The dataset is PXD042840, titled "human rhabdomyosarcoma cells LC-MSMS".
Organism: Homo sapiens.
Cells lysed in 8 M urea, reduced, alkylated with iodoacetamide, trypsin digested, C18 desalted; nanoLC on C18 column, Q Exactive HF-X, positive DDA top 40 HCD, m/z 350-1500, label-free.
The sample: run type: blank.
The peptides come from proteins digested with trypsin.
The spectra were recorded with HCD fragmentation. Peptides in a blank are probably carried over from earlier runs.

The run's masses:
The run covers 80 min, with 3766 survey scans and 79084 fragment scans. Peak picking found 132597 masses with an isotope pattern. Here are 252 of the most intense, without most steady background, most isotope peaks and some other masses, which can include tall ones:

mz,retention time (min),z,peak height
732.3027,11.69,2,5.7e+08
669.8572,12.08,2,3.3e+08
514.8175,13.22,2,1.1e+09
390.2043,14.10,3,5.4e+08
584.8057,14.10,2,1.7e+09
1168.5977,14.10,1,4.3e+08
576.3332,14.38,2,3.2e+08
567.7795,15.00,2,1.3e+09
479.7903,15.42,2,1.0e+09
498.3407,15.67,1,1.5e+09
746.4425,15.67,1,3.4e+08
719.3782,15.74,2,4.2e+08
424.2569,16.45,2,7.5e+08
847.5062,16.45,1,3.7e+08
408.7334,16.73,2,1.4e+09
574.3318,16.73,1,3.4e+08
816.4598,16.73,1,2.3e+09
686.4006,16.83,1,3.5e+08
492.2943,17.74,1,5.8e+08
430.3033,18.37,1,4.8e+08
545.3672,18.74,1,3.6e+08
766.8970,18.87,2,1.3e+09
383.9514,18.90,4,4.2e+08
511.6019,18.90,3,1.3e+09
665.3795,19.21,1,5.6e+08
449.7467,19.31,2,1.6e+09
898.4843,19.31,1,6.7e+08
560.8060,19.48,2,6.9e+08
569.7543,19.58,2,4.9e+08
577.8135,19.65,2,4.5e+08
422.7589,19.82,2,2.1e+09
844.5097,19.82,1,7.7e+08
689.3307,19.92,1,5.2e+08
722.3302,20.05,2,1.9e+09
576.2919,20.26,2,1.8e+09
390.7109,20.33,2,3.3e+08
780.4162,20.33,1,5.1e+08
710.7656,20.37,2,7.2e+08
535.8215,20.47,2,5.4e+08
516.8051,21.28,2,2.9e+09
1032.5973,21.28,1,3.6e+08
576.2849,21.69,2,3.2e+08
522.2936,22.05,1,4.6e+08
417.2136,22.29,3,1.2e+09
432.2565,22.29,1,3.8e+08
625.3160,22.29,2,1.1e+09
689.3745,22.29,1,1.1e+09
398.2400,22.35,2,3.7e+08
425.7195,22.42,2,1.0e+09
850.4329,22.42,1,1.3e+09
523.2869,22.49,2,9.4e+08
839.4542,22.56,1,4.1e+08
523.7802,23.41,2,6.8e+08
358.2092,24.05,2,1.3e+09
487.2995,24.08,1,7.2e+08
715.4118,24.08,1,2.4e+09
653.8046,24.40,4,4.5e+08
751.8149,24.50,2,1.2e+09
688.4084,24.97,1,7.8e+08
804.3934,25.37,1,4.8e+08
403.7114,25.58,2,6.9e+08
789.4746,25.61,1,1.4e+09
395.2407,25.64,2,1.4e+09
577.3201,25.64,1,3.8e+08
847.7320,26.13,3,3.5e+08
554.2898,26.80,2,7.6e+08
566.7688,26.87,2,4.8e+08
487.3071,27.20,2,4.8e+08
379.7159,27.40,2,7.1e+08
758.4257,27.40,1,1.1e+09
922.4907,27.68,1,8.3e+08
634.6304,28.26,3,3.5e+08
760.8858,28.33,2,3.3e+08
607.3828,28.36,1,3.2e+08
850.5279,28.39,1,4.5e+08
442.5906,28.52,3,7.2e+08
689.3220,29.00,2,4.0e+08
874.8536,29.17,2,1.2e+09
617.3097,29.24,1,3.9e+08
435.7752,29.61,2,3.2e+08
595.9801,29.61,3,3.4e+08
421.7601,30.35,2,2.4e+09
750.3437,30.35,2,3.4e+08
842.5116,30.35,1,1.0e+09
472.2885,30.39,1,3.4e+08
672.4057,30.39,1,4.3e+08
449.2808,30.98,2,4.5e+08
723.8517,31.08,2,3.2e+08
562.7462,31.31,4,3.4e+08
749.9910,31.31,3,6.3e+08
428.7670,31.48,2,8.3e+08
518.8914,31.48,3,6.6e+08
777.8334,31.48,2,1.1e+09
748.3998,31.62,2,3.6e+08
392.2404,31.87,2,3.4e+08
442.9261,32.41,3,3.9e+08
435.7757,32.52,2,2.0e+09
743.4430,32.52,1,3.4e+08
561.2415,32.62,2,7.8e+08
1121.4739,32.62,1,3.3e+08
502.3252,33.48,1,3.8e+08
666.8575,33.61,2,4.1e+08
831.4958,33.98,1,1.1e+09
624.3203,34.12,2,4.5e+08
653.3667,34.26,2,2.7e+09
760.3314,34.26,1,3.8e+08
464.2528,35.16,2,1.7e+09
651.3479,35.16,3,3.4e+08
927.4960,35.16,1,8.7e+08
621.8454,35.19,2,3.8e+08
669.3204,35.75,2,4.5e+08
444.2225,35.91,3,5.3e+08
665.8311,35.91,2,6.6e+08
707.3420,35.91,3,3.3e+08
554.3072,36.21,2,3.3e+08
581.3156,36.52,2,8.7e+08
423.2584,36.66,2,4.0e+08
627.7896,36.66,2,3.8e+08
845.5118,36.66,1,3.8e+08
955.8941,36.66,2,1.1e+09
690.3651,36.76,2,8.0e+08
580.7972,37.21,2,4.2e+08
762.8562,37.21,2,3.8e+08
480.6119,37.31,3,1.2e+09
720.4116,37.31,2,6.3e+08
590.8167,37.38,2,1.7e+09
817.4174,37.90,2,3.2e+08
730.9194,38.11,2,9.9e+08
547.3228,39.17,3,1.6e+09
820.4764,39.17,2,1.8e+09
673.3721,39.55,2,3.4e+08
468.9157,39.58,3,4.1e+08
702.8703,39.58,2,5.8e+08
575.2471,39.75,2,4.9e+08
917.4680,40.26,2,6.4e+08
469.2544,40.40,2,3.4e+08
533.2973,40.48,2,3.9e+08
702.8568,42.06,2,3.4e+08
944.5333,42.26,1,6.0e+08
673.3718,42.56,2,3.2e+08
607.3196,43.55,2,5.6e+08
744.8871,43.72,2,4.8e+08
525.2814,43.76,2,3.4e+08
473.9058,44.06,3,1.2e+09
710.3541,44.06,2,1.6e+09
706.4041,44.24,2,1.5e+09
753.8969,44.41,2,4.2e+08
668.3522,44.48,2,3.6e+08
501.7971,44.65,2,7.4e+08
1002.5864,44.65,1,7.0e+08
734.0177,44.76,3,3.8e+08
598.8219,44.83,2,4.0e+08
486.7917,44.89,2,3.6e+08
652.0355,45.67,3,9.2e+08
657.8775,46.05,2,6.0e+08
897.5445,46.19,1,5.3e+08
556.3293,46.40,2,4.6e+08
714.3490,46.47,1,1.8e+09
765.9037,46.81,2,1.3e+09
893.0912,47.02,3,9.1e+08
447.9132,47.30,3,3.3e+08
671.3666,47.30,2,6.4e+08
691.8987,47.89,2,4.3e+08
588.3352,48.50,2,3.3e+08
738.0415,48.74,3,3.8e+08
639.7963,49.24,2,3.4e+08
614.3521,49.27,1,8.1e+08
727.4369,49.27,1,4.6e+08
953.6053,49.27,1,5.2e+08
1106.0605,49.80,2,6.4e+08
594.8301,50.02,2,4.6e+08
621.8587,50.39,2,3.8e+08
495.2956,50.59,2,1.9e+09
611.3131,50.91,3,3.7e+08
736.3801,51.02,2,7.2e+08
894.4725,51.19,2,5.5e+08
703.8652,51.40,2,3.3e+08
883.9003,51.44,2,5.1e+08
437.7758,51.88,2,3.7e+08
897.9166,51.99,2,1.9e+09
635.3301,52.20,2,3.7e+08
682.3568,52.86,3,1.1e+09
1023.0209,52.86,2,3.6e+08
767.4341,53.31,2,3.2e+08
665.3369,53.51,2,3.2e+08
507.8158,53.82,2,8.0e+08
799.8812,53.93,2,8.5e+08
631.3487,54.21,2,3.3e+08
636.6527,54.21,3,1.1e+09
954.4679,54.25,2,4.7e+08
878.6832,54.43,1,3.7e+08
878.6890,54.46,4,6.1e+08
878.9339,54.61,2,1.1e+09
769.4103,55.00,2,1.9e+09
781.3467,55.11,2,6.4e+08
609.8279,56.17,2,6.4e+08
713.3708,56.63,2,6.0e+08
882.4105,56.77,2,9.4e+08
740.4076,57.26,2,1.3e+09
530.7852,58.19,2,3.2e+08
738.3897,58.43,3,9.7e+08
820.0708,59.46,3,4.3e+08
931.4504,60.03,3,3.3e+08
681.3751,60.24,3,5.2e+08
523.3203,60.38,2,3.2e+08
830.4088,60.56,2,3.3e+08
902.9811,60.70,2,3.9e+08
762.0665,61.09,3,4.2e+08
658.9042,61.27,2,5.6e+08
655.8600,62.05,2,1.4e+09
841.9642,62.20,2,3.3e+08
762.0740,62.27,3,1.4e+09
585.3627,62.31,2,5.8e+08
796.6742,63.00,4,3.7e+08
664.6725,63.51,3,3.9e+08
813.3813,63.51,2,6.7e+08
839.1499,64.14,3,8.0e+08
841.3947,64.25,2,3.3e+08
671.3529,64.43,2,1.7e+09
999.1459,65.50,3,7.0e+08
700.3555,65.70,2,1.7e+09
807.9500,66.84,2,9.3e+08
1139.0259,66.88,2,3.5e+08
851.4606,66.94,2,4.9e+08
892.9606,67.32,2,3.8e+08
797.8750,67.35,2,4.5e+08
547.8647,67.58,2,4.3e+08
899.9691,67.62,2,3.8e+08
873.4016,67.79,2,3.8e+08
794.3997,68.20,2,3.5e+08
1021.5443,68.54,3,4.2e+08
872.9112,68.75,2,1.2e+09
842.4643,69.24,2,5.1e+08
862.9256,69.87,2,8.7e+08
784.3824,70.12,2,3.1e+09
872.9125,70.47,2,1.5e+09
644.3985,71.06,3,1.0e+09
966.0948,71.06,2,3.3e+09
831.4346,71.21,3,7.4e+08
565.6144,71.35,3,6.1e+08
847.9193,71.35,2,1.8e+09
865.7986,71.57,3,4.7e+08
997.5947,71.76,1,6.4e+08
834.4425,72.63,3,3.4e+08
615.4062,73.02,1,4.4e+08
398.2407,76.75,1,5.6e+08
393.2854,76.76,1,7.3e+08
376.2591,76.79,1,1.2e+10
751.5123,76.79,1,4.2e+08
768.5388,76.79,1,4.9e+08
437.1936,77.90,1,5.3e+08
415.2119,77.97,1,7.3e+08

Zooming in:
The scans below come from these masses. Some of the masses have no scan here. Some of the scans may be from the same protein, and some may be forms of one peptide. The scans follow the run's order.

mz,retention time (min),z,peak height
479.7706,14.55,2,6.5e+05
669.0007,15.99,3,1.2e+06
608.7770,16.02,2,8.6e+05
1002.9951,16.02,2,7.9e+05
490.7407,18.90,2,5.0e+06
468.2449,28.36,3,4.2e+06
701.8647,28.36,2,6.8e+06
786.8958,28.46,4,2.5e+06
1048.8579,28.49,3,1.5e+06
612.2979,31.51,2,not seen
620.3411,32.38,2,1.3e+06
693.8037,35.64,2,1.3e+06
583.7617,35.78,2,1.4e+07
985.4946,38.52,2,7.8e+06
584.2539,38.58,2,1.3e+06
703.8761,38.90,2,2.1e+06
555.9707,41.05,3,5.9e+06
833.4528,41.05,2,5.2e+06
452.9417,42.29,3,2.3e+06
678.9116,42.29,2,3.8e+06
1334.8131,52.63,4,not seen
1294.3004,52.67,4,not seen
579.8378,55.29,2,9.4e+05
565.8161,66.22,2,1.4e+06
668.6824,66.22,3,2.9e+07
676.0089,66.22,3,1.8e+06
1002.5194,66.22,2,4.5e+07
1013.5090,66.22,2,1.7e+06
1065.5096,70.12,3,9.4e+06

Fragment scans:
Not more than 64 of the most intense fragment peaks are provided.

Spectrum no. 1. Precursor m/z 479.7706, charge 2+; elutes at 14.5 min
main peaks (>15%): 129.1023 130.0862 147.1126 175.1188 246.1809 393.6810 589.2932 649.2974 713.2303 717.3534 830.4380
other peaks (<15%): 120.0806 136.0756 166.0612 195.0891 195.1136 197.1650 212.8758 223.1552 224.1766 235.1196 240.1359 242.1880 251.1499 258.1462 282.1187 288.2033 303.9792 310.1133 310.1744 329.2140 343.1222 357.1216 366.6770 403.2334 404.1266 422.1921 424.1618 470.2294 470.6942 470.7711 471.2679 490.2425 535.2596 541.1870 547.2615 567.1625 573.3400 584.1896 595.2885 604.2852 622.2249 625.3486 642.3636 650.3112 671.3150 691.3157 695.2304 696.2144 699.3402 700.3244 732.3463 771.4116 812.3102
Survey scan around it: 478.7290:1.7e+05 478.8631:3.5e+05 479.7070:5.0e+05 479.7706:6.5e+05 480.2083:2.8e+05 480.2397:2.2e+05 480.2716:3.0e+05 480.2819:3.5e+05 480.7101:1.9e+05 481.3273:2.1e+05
Call: KLQGEIDR (prob. 99%)
Labelled peaks: 175.1188 [y1], 403.2334 [y3], 589.2932 [y5], 717.3534 [y6], 830.4380 [y7], 242.1880 [b2], 699.3402 [y6-18], 700.3244 [y6-17], 224.1766 [b2-18], 470.7711 [parent-18(2+)]

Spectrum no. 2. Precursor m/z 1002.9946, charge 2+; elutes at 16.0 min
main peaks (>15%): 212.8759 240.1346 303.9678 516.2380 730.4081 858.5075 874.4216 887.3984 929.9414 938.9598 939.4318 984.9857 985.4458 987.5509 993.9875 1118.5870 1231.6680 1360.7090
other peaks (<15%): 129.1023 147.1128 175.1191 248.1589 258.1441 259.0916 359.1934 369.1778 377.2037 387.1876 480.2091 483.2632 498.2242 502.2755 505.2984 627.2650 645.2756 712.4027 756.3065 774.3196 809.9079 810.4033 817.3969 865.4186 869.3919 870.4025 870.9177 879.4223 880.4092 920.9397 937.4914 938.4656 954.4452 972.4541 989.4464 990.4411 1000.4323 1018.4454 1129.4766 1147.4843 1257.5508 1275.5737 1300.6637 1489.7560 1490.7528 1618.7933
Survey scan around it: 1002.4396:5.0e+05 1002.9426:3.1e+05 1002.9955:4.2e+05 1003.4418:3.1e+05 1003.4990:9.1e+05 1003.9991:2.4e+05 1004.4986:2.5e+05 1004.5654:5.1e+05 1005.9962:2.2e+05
Call: EKEEEELMEKPQKETK (prob. 99%)
Labelled peaks: 147.1128 [y1], 248.1589 [y2], 377.2037 [y3], 505.2984 [y4], 730.4081 [y6], 858.5075 [y7], 987.5509 [y8], 1118.5870 [y9], 1231.6680 [y10], 1360.7090 [y11], 1489.7560 [y12], 1618.7933 [y13], 809.9079 [y13(2+)], 874.4216 [y14(2+)], 938.4656 [y15(2+)], 258.1441 [b2], 387.1876 [b3], 516.2380 [b4], 645.2756 [b5], 774.3196 [b6], 887.3984 [b7], 1018.4454 [b8], 1147.4843 [b9], 1275.5737 [b10], 879.4223 [b14(2+)], 929.9414 [b15(2+)], 129.1023 [y1-18], 712.4027 [y6-18], 865.4186 [y14-18(2+)], 240.1346 [b2-18], 369.1778 [b3-18], 498.2242 [b4-18], 627.2650 [b5-18], 756.3065 [b6-18], 869.3919 [b7-18], 1000.4323 [b8-18], 1129.4766 [b9-18], 1257.5508 [b10-18], 870.4025 [b14-18(2+)], 870.9177 [b14-17(2+)], 920.9397 [b15-18(2+)], 359.1934 [a3], 990.4411 [a8], 993.9875 [parent-18(2+)], 259.0916 [int EE], 810.4033 [y13(2+) iso1], 938.9598 [y15(2+) iso1], 1490.7528 [y12 iso1]

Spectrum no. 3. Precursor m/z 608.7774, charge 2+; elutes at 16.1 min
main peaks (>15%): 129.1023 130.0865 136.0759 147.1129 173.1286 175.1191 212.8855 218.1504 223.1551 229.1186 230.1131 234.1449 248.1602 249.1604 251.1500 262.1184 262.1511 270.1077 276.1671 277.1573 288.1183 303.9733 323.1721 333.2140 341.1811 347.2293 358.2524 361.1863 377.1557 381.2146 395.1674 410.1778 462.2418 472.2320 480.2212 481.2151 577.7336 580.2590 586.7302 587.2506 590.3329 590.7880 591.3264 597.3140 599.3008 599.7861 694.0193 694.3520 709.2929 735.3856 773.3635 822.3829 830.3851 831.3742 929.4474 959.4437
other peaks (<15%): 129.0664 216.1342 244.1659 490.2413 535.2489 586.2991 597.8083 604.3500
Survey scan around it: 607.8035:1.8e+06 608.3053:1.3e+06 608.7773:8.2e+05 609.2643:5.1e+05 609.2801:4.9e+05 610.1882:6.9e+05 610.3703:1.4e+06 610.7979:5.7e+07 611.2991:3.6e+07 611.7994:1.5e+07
Call: EQHIAEC[Carbamidomethyl]MAK (prob. 99%)
Labelled peaks: 147.1129 [y1], 218.1504 [y2], 709.2929 [y6], 822.3829 [y7], 959.4437 [y8], 480.2212 [y8(2+)], 395.1674 [b3], 129.1023 [y1-18], 130.0865 [y1-17], 535.2489 [y9-18(2+)], 377.1557 [b3-18], 490.2413 [b4-18], 230.1131 [a2]

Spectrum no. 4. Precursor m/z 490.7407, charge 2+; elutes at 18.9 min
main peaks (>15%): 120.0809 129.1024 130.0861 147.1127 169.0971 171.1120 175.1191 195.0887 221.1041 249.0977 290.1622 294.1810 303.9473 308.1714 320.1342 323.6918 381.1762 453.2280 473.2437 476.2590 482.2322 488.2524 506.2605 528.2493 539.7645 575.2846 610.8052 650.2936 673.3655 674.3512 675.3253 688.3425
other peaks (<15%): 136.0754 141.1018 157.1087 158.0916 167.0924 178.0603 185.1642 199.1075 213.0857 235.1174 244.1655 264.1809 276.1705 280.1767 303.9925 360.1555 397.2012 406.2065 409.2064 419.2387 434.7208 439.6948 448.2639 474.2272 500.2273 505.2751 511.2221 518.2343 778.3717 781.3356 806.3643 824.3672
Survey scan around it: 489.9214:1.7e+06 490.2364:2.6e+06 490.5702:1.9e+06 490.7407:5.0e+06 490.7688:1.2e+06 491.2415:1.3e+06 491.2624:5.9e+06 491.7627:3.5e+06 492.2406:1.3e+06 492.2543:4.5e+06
Call: RAGAGDFMR (prob. 95%)
Labelled peaks: 175.1191 [y1], 453.2280 [y3], 824.3672 [y8], 528.2493 [b6], 675.3253 [b7], 806.3643 [b8], 157.1087 [y1-18], 158.0916 [y1-17], 511.2221 [b6-17], 778.3717 [a8], 482.2322 [parent-17(2+)], 120.0809 [imm(F)]
Likely also present: IGHPAPNFK, charge 2, m/z 490.77; its peaks: 147.1127 [y1], 171.1120 [b2], 294.1810 [y2], 308.1714 [b3], 476.2590 [b5], 505.2751 [y4], 673.3655 [y6]

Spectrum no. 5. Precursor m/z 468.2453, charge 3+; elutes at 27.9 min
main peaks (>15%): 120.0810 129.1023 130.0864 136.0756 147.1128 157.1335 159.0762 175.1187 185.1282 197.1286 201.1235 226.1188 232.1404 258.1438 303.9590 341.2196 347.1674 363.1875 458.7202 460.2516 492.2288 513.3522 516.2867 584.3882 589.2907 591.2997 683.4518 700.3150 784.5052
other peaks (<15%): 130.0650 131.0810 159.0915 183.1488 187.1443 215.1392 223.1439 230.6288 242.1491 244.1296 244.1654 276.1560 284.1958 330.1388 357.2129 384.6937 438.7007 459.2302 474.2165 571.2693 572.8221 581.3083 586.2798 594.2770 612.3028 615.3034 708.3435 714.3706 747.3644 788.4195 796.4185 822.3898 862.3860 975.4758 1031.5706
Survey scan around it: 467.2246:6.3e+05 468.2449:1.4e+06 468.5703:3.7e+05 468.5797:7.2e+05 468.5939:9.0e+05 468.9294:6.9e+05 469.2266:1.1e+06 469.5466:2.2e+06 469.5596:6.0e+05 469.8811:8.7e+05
Call: ALDKLDGTEIN[Deamidated]GR (prob. 99%)
Labelled peaks: 175.1187 [y1], 232.1404 [y2], 347.1674 [y3], 460.2516 [y4], 230.6288 [y4(2+)], 589.2907 [y5], 747.3644 [y7], 862.3860 [y8], 975.4758 [y9], 185.1282 [b2], 330.1388 [y3-17], 796.4185 [b8-18], 157.1335 [a2], 357.2129 [int LDK]

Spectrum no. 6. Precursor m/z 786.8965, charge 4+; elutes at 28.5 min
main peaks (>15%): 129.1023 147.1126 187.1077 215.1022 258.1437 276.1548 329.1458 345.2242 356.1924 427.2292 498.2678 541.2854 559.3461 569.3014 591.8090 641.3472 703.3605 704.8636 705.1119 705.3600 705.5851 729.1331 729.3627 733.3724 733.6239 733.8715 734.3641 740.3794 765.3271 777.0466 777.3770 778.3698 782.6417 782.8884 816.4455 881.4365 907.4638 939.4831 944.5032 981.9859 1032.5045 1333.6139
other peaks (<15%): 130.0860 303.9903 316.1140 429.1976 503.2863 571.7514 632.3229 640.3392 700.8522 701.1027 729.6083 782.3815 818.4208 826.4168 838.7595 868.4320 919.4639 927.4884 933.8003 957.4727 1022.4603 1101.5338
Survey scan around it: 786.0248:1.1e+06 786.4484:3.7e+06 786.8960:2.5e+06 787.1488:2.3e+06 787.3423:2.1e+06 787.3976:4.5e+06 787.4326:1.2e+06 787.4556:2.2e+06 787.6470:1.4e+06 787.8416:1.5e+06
Call: DVNPGGKEETPGQRPAVTETHQLAELNEK (prob. 90%)
Labelled peaks: 147.1126 [y1], 276.1548 [y2], 503.2863 [y4], 632.3229 [y5], 703.3605 [y6], 816.4455 [y7], 944.5032 [y8], 541.2854 [y9(2+)], 591.8090 [y10(2+)], 740.3794 [y20(3+)], 826.4168 [y22(3+)], 939.4831 [y26(3+)], 704.8636 [y26(4+)], 733.3724 [y27(4+)], 215.1022 [b2], 329.1458 [b3], 981.9859 [b19(2+)], 1032.5045 [b20(2+)], 734.3641 [b21(3+)], 777.0466 [b22(3+)], 881.4365 [b25(3+)], 129.1023 [y1-18], 130.0860 [y1-17], 258.1437 [y2-18], 927.4884 [y8-17], 187.1077 [a2], 782.3815 [parent-18(4+)], 782.6417 [parent-17(4+)], 705.1119 [y26(4+) iso1], 705.3600 [y26(4+) iso2], 733.6239 [y27(4+) iso1], 733.8715 [y27(4+) iso2], 777.3770 [b22(3+) iso1], 782.8884 [parent-17(4+) iso1]

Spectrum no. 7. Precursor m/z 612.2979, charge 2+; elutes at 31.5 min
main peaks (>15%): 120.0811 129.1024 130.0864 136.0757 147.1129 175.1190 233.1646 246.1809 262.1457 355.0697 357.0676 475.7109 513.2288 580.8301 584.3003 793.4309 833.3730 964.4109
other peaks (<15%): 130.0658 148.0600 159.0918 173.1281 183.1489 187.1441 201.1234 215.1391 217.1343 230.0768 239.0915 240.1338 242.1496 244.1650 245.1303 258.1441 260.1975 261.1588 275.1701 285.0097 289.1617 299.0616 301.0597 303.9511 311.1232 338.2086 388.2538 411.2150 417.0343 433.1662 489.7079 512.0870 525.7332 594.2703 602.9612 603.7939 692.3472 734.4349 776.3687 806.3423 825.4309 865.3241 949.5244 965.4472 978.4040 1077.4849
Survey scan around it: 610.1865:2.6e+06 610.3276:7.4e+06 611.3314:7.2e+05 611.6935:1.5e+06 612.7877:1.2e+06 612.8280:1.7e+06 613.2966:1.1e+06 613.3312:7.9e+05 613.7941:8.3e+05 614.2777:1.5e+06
Call: GGDMEHTHLVK (prob. 99%)
Labelled peaks: 147.1129 [y1], 246.1809 [y2], 734.4349 [y6], 230.0768 [b3], 865.3241 [b8], 433.1662 [b8(2+)], 978.4040 [b9], 489.7079 [b9(2+)], 1077.4849 [b10], 129.1024 [y1-18], 130.0864 [y1-17]

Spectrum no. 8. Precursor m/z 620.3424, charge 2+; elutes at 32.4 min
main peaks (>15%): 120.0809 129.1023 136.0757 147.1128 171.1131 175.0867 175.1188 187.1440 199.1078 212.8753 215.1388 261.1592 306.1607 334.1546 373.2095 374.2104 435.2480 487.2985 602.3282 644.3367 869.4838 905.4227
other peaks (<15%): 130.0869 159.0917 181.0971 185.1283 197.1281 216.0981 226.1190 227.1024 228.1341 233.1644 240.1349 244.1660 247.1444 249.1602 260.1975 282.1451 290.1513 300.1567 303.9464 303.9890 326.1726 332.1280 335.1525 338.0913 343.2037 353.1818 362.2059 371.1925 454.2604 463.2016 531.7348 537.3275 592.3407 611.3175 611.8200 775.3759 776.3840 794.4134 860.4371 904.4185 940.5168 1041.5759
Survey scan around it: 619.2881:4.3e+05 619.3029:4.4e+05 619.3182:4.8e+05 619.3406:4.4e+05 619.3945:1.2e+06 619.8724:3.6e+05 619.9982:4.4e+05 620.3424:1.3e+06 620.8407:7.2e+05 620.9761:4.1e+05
Call: TPTAPAVN[Deamidated]LAGAR (prob. 99%)
Labelled peaks: 175.1188 [y1], 374.2104 [y4], 487.2985 [y5], 602.3282 [y6], 869.4838 [y9], 435.2480 [y9(2+)], 940.5168 [y10], 1041.5759 [y11], 199.1078 [b2], 300.1567 [b3], 371.1925 [b4], 181.0971 [b2-18], 282.1451 [b3-18], 353.1818 [b4-18], 171.1131 [a2], 611.8200 [parent-17(2+)], 240.1349 [int APA]

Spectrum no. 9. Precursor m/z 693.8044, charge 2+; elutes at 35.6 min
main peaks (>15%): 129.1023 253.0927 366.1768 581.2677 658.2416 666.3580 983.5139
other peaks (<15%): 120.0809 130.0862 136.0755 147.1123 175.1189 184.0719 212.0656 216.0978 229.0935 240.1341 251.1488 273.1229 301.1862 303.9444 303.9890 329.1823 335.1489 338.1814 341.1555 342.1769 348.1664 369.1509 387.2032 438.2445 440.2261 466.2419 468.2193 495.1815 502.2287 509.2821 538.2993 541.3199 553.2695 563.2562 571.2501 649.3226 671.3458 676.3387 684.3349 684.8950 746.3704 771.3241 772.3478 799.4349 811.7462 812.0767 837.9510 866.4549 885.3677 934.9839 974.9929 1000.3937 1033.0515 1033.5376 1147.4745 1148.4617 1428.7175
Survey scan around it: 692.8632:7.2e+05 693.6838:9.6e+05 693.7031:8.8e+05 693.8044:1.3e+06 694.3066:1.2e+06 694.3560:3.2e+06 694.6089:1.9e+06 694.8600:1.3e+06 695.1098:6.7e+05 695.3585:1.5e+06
Call: [Gln->pyro-Glu]-QKFDNLYC[Carbamidomethyl]C[Carbamidomethyl]R (prob. 99%)
Labelled peaks: 175.1189 [y1], 335.1489 [y2], 495.1815 [y3], 658.2416 [y4], 771.3241 [y5], 885.3677 [y6], 1000.3937 [y7], 1147.4745 [y8], 240.1341 [b2], 387.2032 [b3], 502.2287 [b4], 120.0809 [imm(F)], 136.0755 [imm(Y)]

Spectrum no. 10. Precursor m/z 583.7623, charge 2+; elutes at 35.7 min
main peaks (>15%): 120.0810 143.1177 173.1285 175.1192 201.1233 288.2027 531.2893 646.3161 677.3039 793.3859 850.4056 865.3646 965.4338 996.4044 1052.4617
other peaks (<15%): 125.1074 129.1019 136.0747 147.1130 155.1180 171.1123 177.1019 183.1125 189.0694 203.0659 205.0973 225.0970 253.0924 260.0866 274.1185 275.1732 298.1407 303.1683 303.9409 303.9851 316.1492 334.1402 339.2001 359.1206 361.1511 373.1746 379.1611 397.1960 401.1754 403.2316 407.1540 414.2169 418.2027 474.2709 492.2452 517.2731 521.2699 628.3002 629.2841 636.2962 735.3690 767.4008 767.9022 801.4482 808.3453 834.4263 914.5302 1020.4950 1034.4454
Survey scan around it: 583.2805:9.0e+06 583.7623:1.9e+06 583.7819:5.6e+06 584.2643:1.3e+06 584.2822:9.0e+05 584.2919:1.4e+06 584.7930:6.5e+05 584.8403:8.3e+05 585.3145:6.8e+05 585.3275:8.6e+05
Call: GLMGMC[Carbamidomethyl]VNER (prob. 99%)
Labelled peaks: 175.1192 [y1], 418.2027 [y3], 517.2731 [y4], 677.3039 [y5], 808.3453 [y6], 865.3646 [y7], 996.4044 [y8], 171.1123 [b2], 401.1754 [y3-17], 143.1177 [a2]

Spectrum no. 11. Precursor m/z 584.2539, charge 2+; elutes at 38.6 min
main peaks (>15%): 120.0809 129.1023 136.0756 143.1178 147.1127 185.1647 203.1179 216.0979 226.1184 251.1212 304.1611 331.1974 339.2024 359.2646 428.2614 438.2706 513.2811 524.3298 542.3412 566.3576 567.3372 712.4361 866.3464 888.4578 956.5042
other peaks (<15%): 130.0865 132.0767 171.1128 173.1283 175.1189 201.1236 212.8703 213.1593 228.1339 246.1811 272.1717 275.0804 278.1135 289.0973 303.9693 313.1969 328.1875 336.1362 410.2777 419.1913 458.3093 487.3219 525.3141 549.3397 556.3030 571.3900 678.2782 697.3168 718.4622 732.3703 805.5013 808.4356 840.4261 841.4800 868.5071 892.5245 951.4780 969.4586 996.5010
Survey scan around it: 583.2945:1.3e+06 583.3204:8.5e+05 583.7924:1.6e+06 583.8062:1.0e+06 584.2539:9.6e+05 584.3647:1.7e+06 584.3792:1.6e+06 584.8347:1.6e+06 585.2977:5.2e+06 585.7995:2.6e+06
Relative to scan 10, the neutral mass is about 0.98 Da heavier. Recurring here: scan 10's b2 and y1. Shifted by that mass: that scan's y3 to 419.1913, y7 to 866.3464.
Call: GLMGMC[Carbamidomethyl]VN[Deamidated]ER (prob. 85%)
Labelled peaks: 175.1189 [y1], 304.1611 [y2], 419.1913 [y3], 866.3464 [y7], 171.1128 [b2], 143.1178 [a2]

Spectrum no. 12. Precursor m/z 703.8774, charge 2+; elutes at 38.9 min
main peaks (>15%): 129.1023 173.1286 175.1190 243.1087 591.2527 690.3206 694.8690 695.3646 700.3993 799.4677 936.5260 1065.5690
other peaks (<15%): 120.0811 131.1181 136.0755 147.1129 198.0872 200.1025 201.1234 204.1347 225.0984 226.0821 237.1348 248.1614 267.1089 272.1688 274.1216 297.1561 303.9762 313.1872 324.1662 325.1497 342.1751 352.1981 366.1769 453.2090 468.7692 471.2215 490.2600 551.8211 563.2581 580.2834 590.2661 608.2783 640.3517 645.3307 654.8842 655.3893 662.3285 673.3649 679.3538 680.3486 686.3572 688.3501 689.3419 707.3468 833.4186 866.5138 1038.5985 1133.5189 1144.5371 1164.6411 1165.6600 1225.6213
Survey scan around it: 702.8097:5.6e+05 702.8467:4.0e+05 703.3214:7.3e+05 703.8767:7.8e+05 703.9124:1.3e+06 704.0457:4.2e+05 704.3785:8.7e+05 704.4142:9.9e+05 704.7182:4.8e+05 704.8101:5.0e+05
Call: QNVEHVPLSLDR (prob. 99%)
Labelled peaks: 175.1190 [y1], 490.2600 [y4], 700.3993 [y6], 799.4677 [y7], 936.5260 [y8], 468.7692 [y8(2+)], 1065.5690 [y9], 1164.6411 [y10], 243.1087 [b2], 342.1751 [b3], 471.2215 [b4], 608.2783 [b5], 707.3468 [b6], 225.0984 [b2-18], 226.0821 [b2-17], 324.1662 [b3-18], 325.1497 [b3-17], 453.2090 [b4-18], 590.2661 [b5-18], 591.2527 [b5-17], 689.3419 [b6-18], 690.3206 [b6-17], 580.2834 [a5], 679.3538 [a6], 694.8690 [parent-18(2+)], 695.3646 [parent-17(2+)], 173.1286 [int LS-28], 201.1234 [int LS], 237.1348 [int HV], 267.1089 [int EH], 366.1769 [int VEH]

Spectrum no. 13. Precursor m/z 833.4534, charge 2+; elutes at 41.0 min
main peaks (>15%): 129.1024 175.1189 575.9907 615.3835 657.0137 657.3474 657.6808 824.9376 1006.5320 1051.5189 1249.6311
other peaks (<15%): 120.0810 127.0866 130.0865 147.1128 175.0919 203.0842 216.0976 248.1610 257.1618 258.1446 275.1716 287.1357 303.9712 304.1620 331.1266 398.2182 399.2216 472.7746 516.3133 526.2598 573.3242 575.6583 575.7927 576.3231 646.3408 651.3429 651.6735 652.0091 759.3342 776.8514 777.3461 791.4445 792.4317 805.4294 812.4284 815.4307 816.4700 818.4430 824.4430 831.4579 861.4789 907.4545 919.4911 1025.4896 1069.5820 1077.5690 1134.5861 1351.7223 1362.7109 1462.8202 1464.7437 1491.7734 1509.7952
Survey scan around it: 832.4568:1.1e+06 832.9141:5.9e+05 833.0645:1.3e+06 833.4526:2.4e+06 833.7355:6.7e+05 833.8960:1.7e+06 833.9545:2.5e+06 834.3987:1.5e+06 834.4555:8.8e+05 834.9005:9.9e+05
Call: RASPAGGPLEDVVIER (prob. 99%)
Labelled peaks: 175.1189 [y1], 304.1620 [y2], 516.3133 [y4], 615.3835 [y5], 1069.5820 [y9], 1351.7223 [y13], 1509.7952 [y15], 1051.5189 [b11], 526.2598 [b11(2+)], 575.7927 [b12(2+)], 1249.6311 [b13], 1362.7109 [b14], 1491.7734 [b15], 287.1357 [y2-17], 824.4430 [parent-18(2+)], 824.9376 [parent-17(2+)]

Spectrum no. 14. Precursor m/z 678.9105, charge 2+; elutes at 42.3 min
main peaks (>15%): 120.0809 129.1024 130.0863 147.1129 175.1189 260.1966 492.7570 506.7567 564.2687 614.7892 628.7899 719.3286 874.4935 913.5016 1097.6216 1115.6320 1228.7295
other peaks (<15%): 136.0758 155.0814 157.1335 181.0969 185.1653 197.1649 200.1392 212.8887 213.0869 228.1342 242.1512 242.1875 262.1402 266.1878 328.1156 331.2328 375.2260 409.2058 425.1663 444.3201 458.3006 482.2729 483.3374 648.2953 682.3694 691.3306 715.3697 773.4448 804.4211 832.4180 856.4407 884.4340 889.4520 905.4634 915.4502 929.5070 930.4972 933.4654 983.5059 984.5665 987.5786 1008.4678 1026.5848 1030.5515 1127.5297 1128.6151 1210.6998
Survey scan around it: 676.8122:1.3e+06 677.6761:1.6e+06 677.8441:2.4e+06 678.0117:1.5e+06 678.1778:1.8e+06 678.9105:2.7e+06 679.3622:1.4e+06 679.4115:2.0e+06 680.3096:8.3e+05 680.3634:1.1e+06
Call: KLGALTAEEIALK (prob. 99%)
Labelled peaks: 147.1129 [y1], 260.1966 [y2], 331.2328 [y3], 444.3201 [y4], 773.4448 [y7], 874.4935 [y8], 987.5786 [y9], 1115.6320 [y11], 1228.7295 [y12], 242.1875 [b2], 483.3374 [b5], 913.5016 [b9], 1026.5848 [b10], 1097.6216 [b11], 1210.6998 [b12], 129.1024 [y1-18], 130.0863 [y1-17], 242.1512 [int LGA]

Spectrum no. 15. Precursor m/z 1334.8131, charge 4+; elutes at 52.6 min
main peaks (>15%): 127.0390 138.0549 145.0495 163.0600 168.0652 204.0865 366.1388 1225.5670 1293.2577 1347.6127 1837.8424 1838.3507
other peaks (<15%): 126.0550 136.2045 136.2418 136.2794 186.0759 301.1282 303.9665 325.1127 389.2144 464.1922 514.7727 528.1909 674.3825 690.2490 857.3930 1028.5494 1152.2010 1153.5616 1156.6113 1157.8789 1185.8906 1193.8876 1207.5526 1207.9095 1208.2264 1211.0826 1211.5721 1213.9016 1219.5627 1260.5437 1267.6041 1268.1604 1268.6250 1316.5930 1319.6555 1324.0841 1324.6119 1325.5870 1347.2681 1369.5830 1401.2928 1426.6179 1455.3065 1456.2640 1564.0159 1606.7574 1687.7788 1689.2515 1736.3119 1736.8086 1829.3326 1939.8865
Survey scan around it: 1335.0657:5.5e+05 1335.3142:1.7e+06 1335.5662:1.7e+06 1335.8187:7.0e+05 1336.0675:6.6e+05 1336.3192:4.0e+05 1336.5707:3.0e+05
Call: YHYN[Glycan:HexNAc2Hex9]C[Carbamidomethyl]SLLDGTQLFTSHDYGAPQEATLGANK (prob. 90%)
Labelled peaks: 389.2144 [y4], 674.3825 [y7], 1028.5494 [y10], 514.7727 [y10(2+)], 1156.6113 [y12], 1319.6555 [y13], 1153.5616 [y22(2+)], 1211.0826 [y23(2+)], 1267.6041 [y24(2+)], 301.1282 [b2], 464.1922 [b3], 1426.6179 [b25-17(2+)], 138.0549 [ox HexNAc fragment], 168.0652 [ox HexNAc-2H2O], 186.0759 [ox HexNAc-H2O], 204.0865 [ox HexNAc], 366.1388 [ox HexHexNAc], 528.1909 [ox Hex2HexNAc], 1157.8789 [Y0(3+)], 1225.5670 [Y1(3+)], 1293.2577 [Y2(3+)], 1347.2681 [Y3(3+)], 1401.2928 [Y4(3+)], 1455.3065 [Y5(3+)], 1736.3119 [Y0(2+)], 1837.8424 [Y1(2+)], 1347.6127 [Y3(3+) iso1], 1736.8086 [Y0(2+) iso1], 1838.3507 [Y1(2+) iso1]

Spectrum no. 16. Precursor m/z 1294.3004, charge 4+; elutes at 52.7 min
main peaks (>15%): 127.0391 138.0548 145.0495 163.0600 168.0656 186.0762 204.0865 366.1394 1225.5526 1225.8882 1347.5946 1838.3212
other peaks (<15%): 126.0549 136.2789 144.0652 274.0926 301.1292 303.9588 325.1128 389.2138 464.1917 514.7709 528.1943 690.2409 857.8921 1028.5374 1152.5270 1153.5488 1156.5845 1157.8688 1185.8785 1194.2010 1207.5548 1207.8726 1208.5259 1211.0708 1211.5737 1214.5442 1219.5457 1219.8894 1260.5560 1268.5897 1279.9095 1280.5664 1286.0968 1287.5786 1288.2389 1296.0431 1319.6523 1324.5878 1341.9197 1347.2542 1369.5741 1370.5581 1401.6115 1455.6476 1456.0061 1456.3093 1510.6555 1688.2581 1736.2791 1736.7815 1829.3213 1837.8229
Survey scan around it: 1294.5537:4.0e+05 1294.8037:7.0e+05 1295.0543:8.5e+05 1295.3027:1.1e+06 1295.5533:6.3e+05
Call: YHYN[Glycan:HexNAc2Hex8]C[Carbamidomethyl]SLLDGTQLFTSHDYGAPQEATLGANK (prob. 90%)
Labelled peaks: 389.2138 [y4], 1028.5374 [y10], 514.7709 [y10(2+)], 1156.5845 [y12], 1319.6523 [y13], 1153.5488 [y22(2+)], 1211.0708 [y23(2+)], 301.1292 [b2], 464.1917 [b3], 138.0548 [ox HexNAc fragment], 144.0652 [ox HexNAc fragment], 168.0656 [ox HexNAc-2H2O], 186.0762 [ox HexNAc-H2O], 204.0865 [ox HexNAc], 366.1394 [ox HexHexNAc], 528.1943 [ox Hex2HexNAc], 1157.8688 [Y0(3+)], 1225.5526 [Y1(3+)], 1347.2542 [Y3(3+)], 1736.2791 [Y0(2+)], 1837.8229 [Y1(2+)], 1211.5737 [y23(2+) iso1], 1225.8882 [Y1(3+) iso1], 1347.5946 [Y3(3+) iso1], 1736.7815 [Y0(2+) iso1], 1838.3212 [Y1(2+) iso1]

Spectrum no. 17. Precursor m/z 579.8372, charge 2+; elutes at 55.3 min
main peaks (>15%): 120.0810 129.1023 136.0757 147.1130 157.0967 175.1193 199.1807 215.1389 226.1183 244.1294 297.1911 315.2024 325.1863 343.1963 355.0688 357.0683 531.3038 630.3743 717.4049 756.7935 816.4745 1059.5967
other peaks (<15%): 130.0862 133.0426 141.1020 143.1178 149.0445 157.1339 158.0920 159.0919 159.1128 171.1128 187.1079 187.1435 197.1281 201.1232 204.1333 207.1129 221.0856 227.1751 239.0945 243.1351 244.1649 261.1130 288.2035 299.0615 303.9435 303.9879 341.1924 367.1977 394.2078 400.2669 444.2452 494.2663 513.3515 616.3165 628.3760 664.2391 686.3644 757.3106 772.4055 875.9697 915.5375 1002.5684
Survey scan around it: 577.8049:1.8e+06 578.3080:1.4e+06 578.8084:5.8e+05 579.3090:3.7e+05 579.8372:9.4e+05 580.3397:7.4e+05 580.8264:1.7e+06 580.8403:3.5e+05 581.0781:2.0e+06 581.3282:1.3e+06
Call: VGSVVSVGWLR (prob. 99%)
Labelled peaks: 175.1193 [y1], 288.2035 [y2], 531.3038 [y4], 630.3743 [y5], 717.4049 [y6], 816.4745 [y7], 915.5375 [y8], 1002.5684 [y9], 1059.5967 [y10], 157.0967 [b2], 244.1294 [b3], 343.1963 [b4], 158.0920 [y1-17], 226.1183 [b3-18], 325.1863 [b4-18], 129.1023 [a2], 315.2024 [a4], 159.1128 [int SV-28], 187.1079 [int SV], 159.0919 [imm(W)]

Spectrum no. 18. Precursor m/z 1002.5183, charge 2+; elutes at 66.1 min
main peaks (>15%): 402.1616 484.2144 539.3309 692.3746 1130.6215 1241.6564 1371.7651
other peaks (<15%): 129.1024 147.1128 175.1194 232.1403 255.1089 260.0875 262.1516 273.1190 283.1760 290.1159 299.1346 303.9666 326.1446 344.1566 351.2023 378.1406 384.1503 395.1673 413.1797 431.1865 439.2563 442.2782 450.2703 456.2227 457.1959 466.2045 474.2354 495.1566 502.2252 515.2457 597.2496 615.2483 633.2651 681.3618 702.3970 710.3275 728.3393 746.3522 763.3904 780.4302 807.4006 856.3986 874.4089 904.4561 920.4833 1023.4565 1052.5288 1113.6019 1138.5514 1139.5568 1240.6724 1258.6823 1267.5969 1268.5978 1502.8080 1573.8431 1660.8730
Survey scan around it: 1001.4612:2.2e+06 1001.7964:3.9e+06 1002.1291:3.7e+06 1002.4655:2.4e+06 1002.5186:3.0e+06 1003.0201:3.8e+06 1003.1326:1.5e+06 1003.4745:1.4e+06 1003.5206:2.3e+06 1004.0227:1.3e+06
Call: AGGSASAMLQPLLDNQVGFK (prob. 99%)
Labelled peaks: 147.1128 [y1], 351.2023 [y3], 450.2703 [y4], 692.3746 [y6], 807.4006 [y7], 920.4833 [y8], 1130.6215 [y10], 1258.6823 [y11], 1371.7651 [y12], 1502.8080 [y13], 1573.8431 [y14], 1660.8730 [y15], 273.1190 [b4], 344.1566 [b5], 431.1865 [b6], 502.2252 [b7], 633.2651 [b8], 746.3522 [b9], 874.4089 [b10], 129.1024 [y1-18], 1113.6019 [y10-17], 1240.6724 [y11-18], 1241.6564 [y11-17], 255.1089 [b4-18], 326.1446 [b5-18], 413.1797 [b6-18], 484.2144 [b7-18], 728.3393 [b9-18], 856.3986 [b10-18], 290.1159 [int SAM], 439.2563 [int PLLD], 681.3618 [int PLLDNQ]

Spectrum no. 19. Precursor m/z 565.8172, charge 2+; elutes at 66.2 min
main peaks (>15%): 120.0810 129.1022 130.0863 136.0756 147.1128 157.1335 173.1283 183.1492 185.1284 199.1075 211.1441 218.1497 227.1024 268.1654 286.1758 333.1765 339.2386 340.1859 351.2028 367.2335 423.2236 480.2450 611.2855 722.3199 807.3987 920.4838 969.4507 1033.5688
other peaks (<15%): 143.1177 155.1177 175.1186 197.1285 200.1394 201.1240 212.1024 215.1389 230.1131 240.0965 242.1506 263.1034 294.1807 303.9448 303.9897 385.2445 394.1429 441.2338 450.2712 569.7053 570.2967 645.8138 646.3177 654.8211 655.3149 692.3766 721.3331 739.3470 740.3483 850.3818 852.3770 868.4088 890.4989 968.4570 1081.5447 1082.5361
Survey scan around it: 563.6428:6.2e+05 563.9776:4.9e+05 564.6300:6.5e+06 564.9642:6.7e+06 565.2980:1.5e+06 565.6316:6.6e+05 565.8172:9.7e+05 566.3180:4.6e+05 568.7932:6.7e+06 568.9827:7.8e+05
Relative to scan 18, the neutral mass is about 873.40 Da lighter. The two peak together, so the shorter may have broken off the longer in the ion source. Recurring here: that scan's y1, y3, y4, y6, y7 and y8.
Call: PLLDNQVGFK (prob. 99%)
Labelled peaks: 147.1128 [y1], 294.1807 [y2], 351.2028 [y3], 450.2712 [y4], 692.3766 [y6], 807.3987 [y7], 920.4838 [y8], 1033.5688 [y9], 211.1441 [b2], 129.1022 [y1-18], 130.0863 [y1-17], 183.1492 [a2], 120.0810 [imm(F)]

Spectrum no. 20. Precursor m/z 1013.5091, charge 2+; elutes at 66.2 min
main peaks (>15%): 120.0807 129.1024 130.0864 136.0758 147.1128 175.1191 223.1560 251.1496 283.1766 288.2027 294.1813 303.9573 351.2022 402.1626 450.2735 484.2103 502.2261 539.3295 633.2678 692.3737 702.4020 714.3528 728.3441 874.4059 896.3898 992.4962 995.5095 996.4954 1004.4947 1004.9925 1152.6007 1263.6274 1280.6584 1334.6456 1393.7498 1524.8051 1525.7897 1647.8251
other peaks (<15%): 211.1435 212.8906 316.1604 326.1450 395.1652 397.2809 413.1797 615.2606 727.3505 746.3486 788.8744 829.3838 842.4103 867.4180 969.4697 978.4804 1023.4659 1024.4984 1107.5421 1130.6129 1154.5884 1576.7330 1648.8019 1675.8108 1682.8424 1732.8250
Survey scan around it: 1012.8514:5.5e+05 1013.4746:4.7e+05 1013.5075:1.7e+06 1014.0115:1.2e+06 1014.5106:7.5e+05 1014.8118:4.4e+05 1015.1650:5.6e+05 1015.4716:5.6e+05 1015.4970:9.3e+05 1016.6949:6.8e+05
Against scan 18, the neutral mass is about 21.98 Da heavier. The peaks in common include scan 18's b7, b8, b9, b10, y1, y3, y4 and y6. Shifted by that mass: that scan's y7 to 829.3838, y10 to 1152.6007, y11 to 1280.6584, y12 to 1393.7498, y13 to 1524.8051.
Call: AGGSASAMLQPLLDNQVGFK + a sodium ion in place of a proton (+21.982 Da) (site open) (prob. 90%)
Labelled peaks: 147.1128 [y1], 294.1813 [y2], 351.2022 [y3], 450.2735 [y4], 692.3737 [y6], 829.3838 [y7], 1152.6007 [y10], 1280.6584 [y11], 1393.7498 [y12], 1524.8051 [y13], 1682.8424 [y15], 502.2261 [b7], 633.2678 [b8], 746.3486 [b9], 874.4059 [b10], 1334.6456 [b14], 1576.7330 [b16], 1675.8108 [b17], 1732.8250 [b18], 129.1024 [y1-18], 130.0864 [y1-17], 1263.6274 [y11-17], 969.4697 [y19-17(2+)], 326.1450 [b5-18], 413.1797 [b6-18], 484.2103 [b7-18], 615.2606 [b8-18], 728.3441 [b9-18], 1004.4947 [parent-18(2+)], 1004.9925 [parent-17(2+)], 211.1435 [int PL], 120.0807 [imm(F)]

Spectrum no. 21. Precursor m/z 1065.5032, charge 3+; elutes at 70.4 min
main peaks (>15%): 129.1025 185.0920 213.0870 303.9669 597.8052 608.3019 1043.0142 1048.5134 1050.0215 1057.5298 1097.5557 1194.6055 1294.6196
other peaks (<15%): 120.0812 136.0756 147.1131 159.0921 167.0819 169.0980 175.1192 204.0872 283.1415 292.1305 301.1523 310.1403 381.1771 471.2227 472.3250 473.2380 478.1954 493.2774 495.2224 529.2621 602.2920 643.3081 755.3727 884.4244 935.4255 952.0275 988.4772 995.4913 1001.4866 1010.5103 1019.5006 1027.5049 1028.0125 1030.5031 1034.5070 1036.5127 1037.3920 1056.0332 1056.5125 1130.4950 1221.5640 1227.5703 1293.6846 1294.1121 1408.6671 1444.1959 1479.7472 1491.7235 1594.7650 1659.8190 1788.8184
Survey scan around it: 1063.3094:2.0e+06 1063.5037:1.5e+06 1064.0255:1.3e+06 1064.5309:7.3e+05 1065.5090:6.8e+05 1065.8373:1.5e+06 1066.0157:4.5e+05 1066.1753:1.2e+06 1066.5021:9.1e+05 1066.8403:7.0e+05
Call: DPPANLFEDMDLNKDGEVPPEEFSTFIK (prob. 99%)
Labelled peaks: 147.1131 [y1], 1097.5557 [y9], 1194.6055 [y10], 597.8052 [y10(2+)], 1293.6846 [y11], 1479.7472 [y13], 1594.7650 [y14], 1294.1121 [y22(2+)], 1491.7235 [y26(2+)], 213.0870 [b2], 310.1403 [b3], 381.1771 [b4], 495.2224 [b5], 608.3019 [b6], 755.3727 [b7], 884.4244 [b8], 1130.4950 [b10], 129.1025 [y1-18], 292.1305 [b3-18], 478.1954 [b5-17], 185.0920 [a2], 169.0980 [int PA], 283.1415 [int PAN], 301.1523 [int KDG], 493.2774 [int PPANL], 120.0812 [imm(F)], 1294.6196 [y22(2+) iso1]

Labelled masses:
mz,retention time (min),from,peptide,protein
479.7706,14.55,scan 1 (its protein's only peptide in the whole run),KLQGEIDR,CNOT3 (rests on one peptide)
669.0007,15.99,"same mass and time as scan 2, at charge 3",EKEEEELMEKPQKETK,IK
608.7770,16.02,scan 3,EQHIAEC[Carbamidomethyl]MAK,GADD45GIP1
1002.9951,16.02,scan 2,EKEEEELMEKPQKETK,IK
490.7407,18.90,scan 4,RAGAGDFMR,FKBP10
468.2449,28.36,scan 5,ALDKLDGTEIN[Deamidated]GR,SRSF6
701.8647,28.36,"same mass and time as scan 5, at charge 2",ALDKLDGTEIN[Deamidated]GR,SRSF6
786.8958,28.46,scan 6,DVNPGGKEETPGQRPAVTETHQLAELNEK,SRRM2
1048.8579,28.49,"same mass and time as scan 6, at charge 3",DVNPGGKEETPGQRPAVTETHQLAELNEK,SRRM2
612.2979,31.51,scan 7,GGDMEHTHLVK,IK
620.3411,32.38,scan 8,TPTAPAVN[Deamidated]LAGAR,SRRM2
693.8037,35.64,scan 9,[Gln->pyro-Glu]-QKFDNLYC[Carbamidomethyl]C[Carbamidomethyl]R,AHCYL1 (or a close relative)
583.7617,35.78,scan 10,GLMGMC[Carbamidomethyl]VNER,FKBP10
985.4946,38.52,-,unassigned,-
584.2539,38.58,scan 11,GLMGMC[Carbamidomethyl]VN[Deamidated]ER,FKBP10
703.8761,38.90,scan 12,QNVEHVPLSLDR,PSMB1
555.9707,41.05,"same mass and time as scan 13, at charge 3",RASPAGGPLEDVVIER,FKBP10
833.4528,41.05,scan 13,RASPAGGPLEDVVIER,FKBP10
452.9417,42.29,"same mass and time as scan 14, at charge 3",KLGALTAEEIALK,KRR1
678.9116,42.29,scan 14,KLGALTAEEIALK,KRR1
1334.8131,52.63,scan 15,YHYN[Glycan:HexNAc2Hex9]C[Carbamidomethyl]SLLDGTQLFTSHDYGAPQEATLGANK,FKBP10
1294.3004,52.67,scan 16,YHYN[Glycan:HexNAc2Hex8]C[Carbamidomethyl]SLLDGTQLFTSHDYGAPQEATLGANK,FKBP10
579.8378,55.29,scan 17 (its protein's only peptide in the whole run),VGSVVSVGWLR,SLC20A1 (rests on one peptide)
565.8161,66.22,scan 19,PLLDNQVGFK,PSMB1
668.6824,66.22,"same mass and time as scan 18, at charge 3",AGGSASAMLQPLLDNQVGFK,PSMB1
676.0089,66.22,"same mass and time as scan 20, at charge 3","AGGSASAMLQPLLDNQVGFK, carrying a sodium ion in place of a proton (+21.982 Da) at an undetermined site",PSMB1
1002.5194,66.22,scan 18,AGGSASAMLQPLLDNQVGFK,PSMB1
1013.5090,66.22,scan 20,"AGGSASAMLQPLLDNQVGFK plus a sodium ion in place of a proton (+21.982 Da), site not determined",PSMB1
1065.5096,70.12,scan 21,DPPANLFEDMDLNKDGEVPPEEFSTFIK,FKBP10

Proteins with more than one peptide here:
- Scans 2 and 7: 2 peptides of Protein Red (IK, Q13123). These scans cover residues 154-164 and 182-197 of its 557 residues.
- Scans 4, 10, 11, 13, 15, 16 and 21: 5 peptides of Peptidyl-prolyl cis-trans isomerase FKBP10 (FKBP10, Q96AY3). These scans cover residues 33-48, 105-114, 282-290, 404-434 and 500-527 of its 582 residues.
- Scans 6 and 8: 2 peptides of Serine/arginine repetitive matrix protein 2 (SRRM2, Q9UQ35). These scans cover residues 102-130 and 2289-2301 of its 2752 residues.
- Scans 12, 18, 19 and 20: 3 peptides of Proteasome subunit beta type-1 (PSMB1, P20618). These scans cover residues 165-184 and 187-198 of its 241 residues.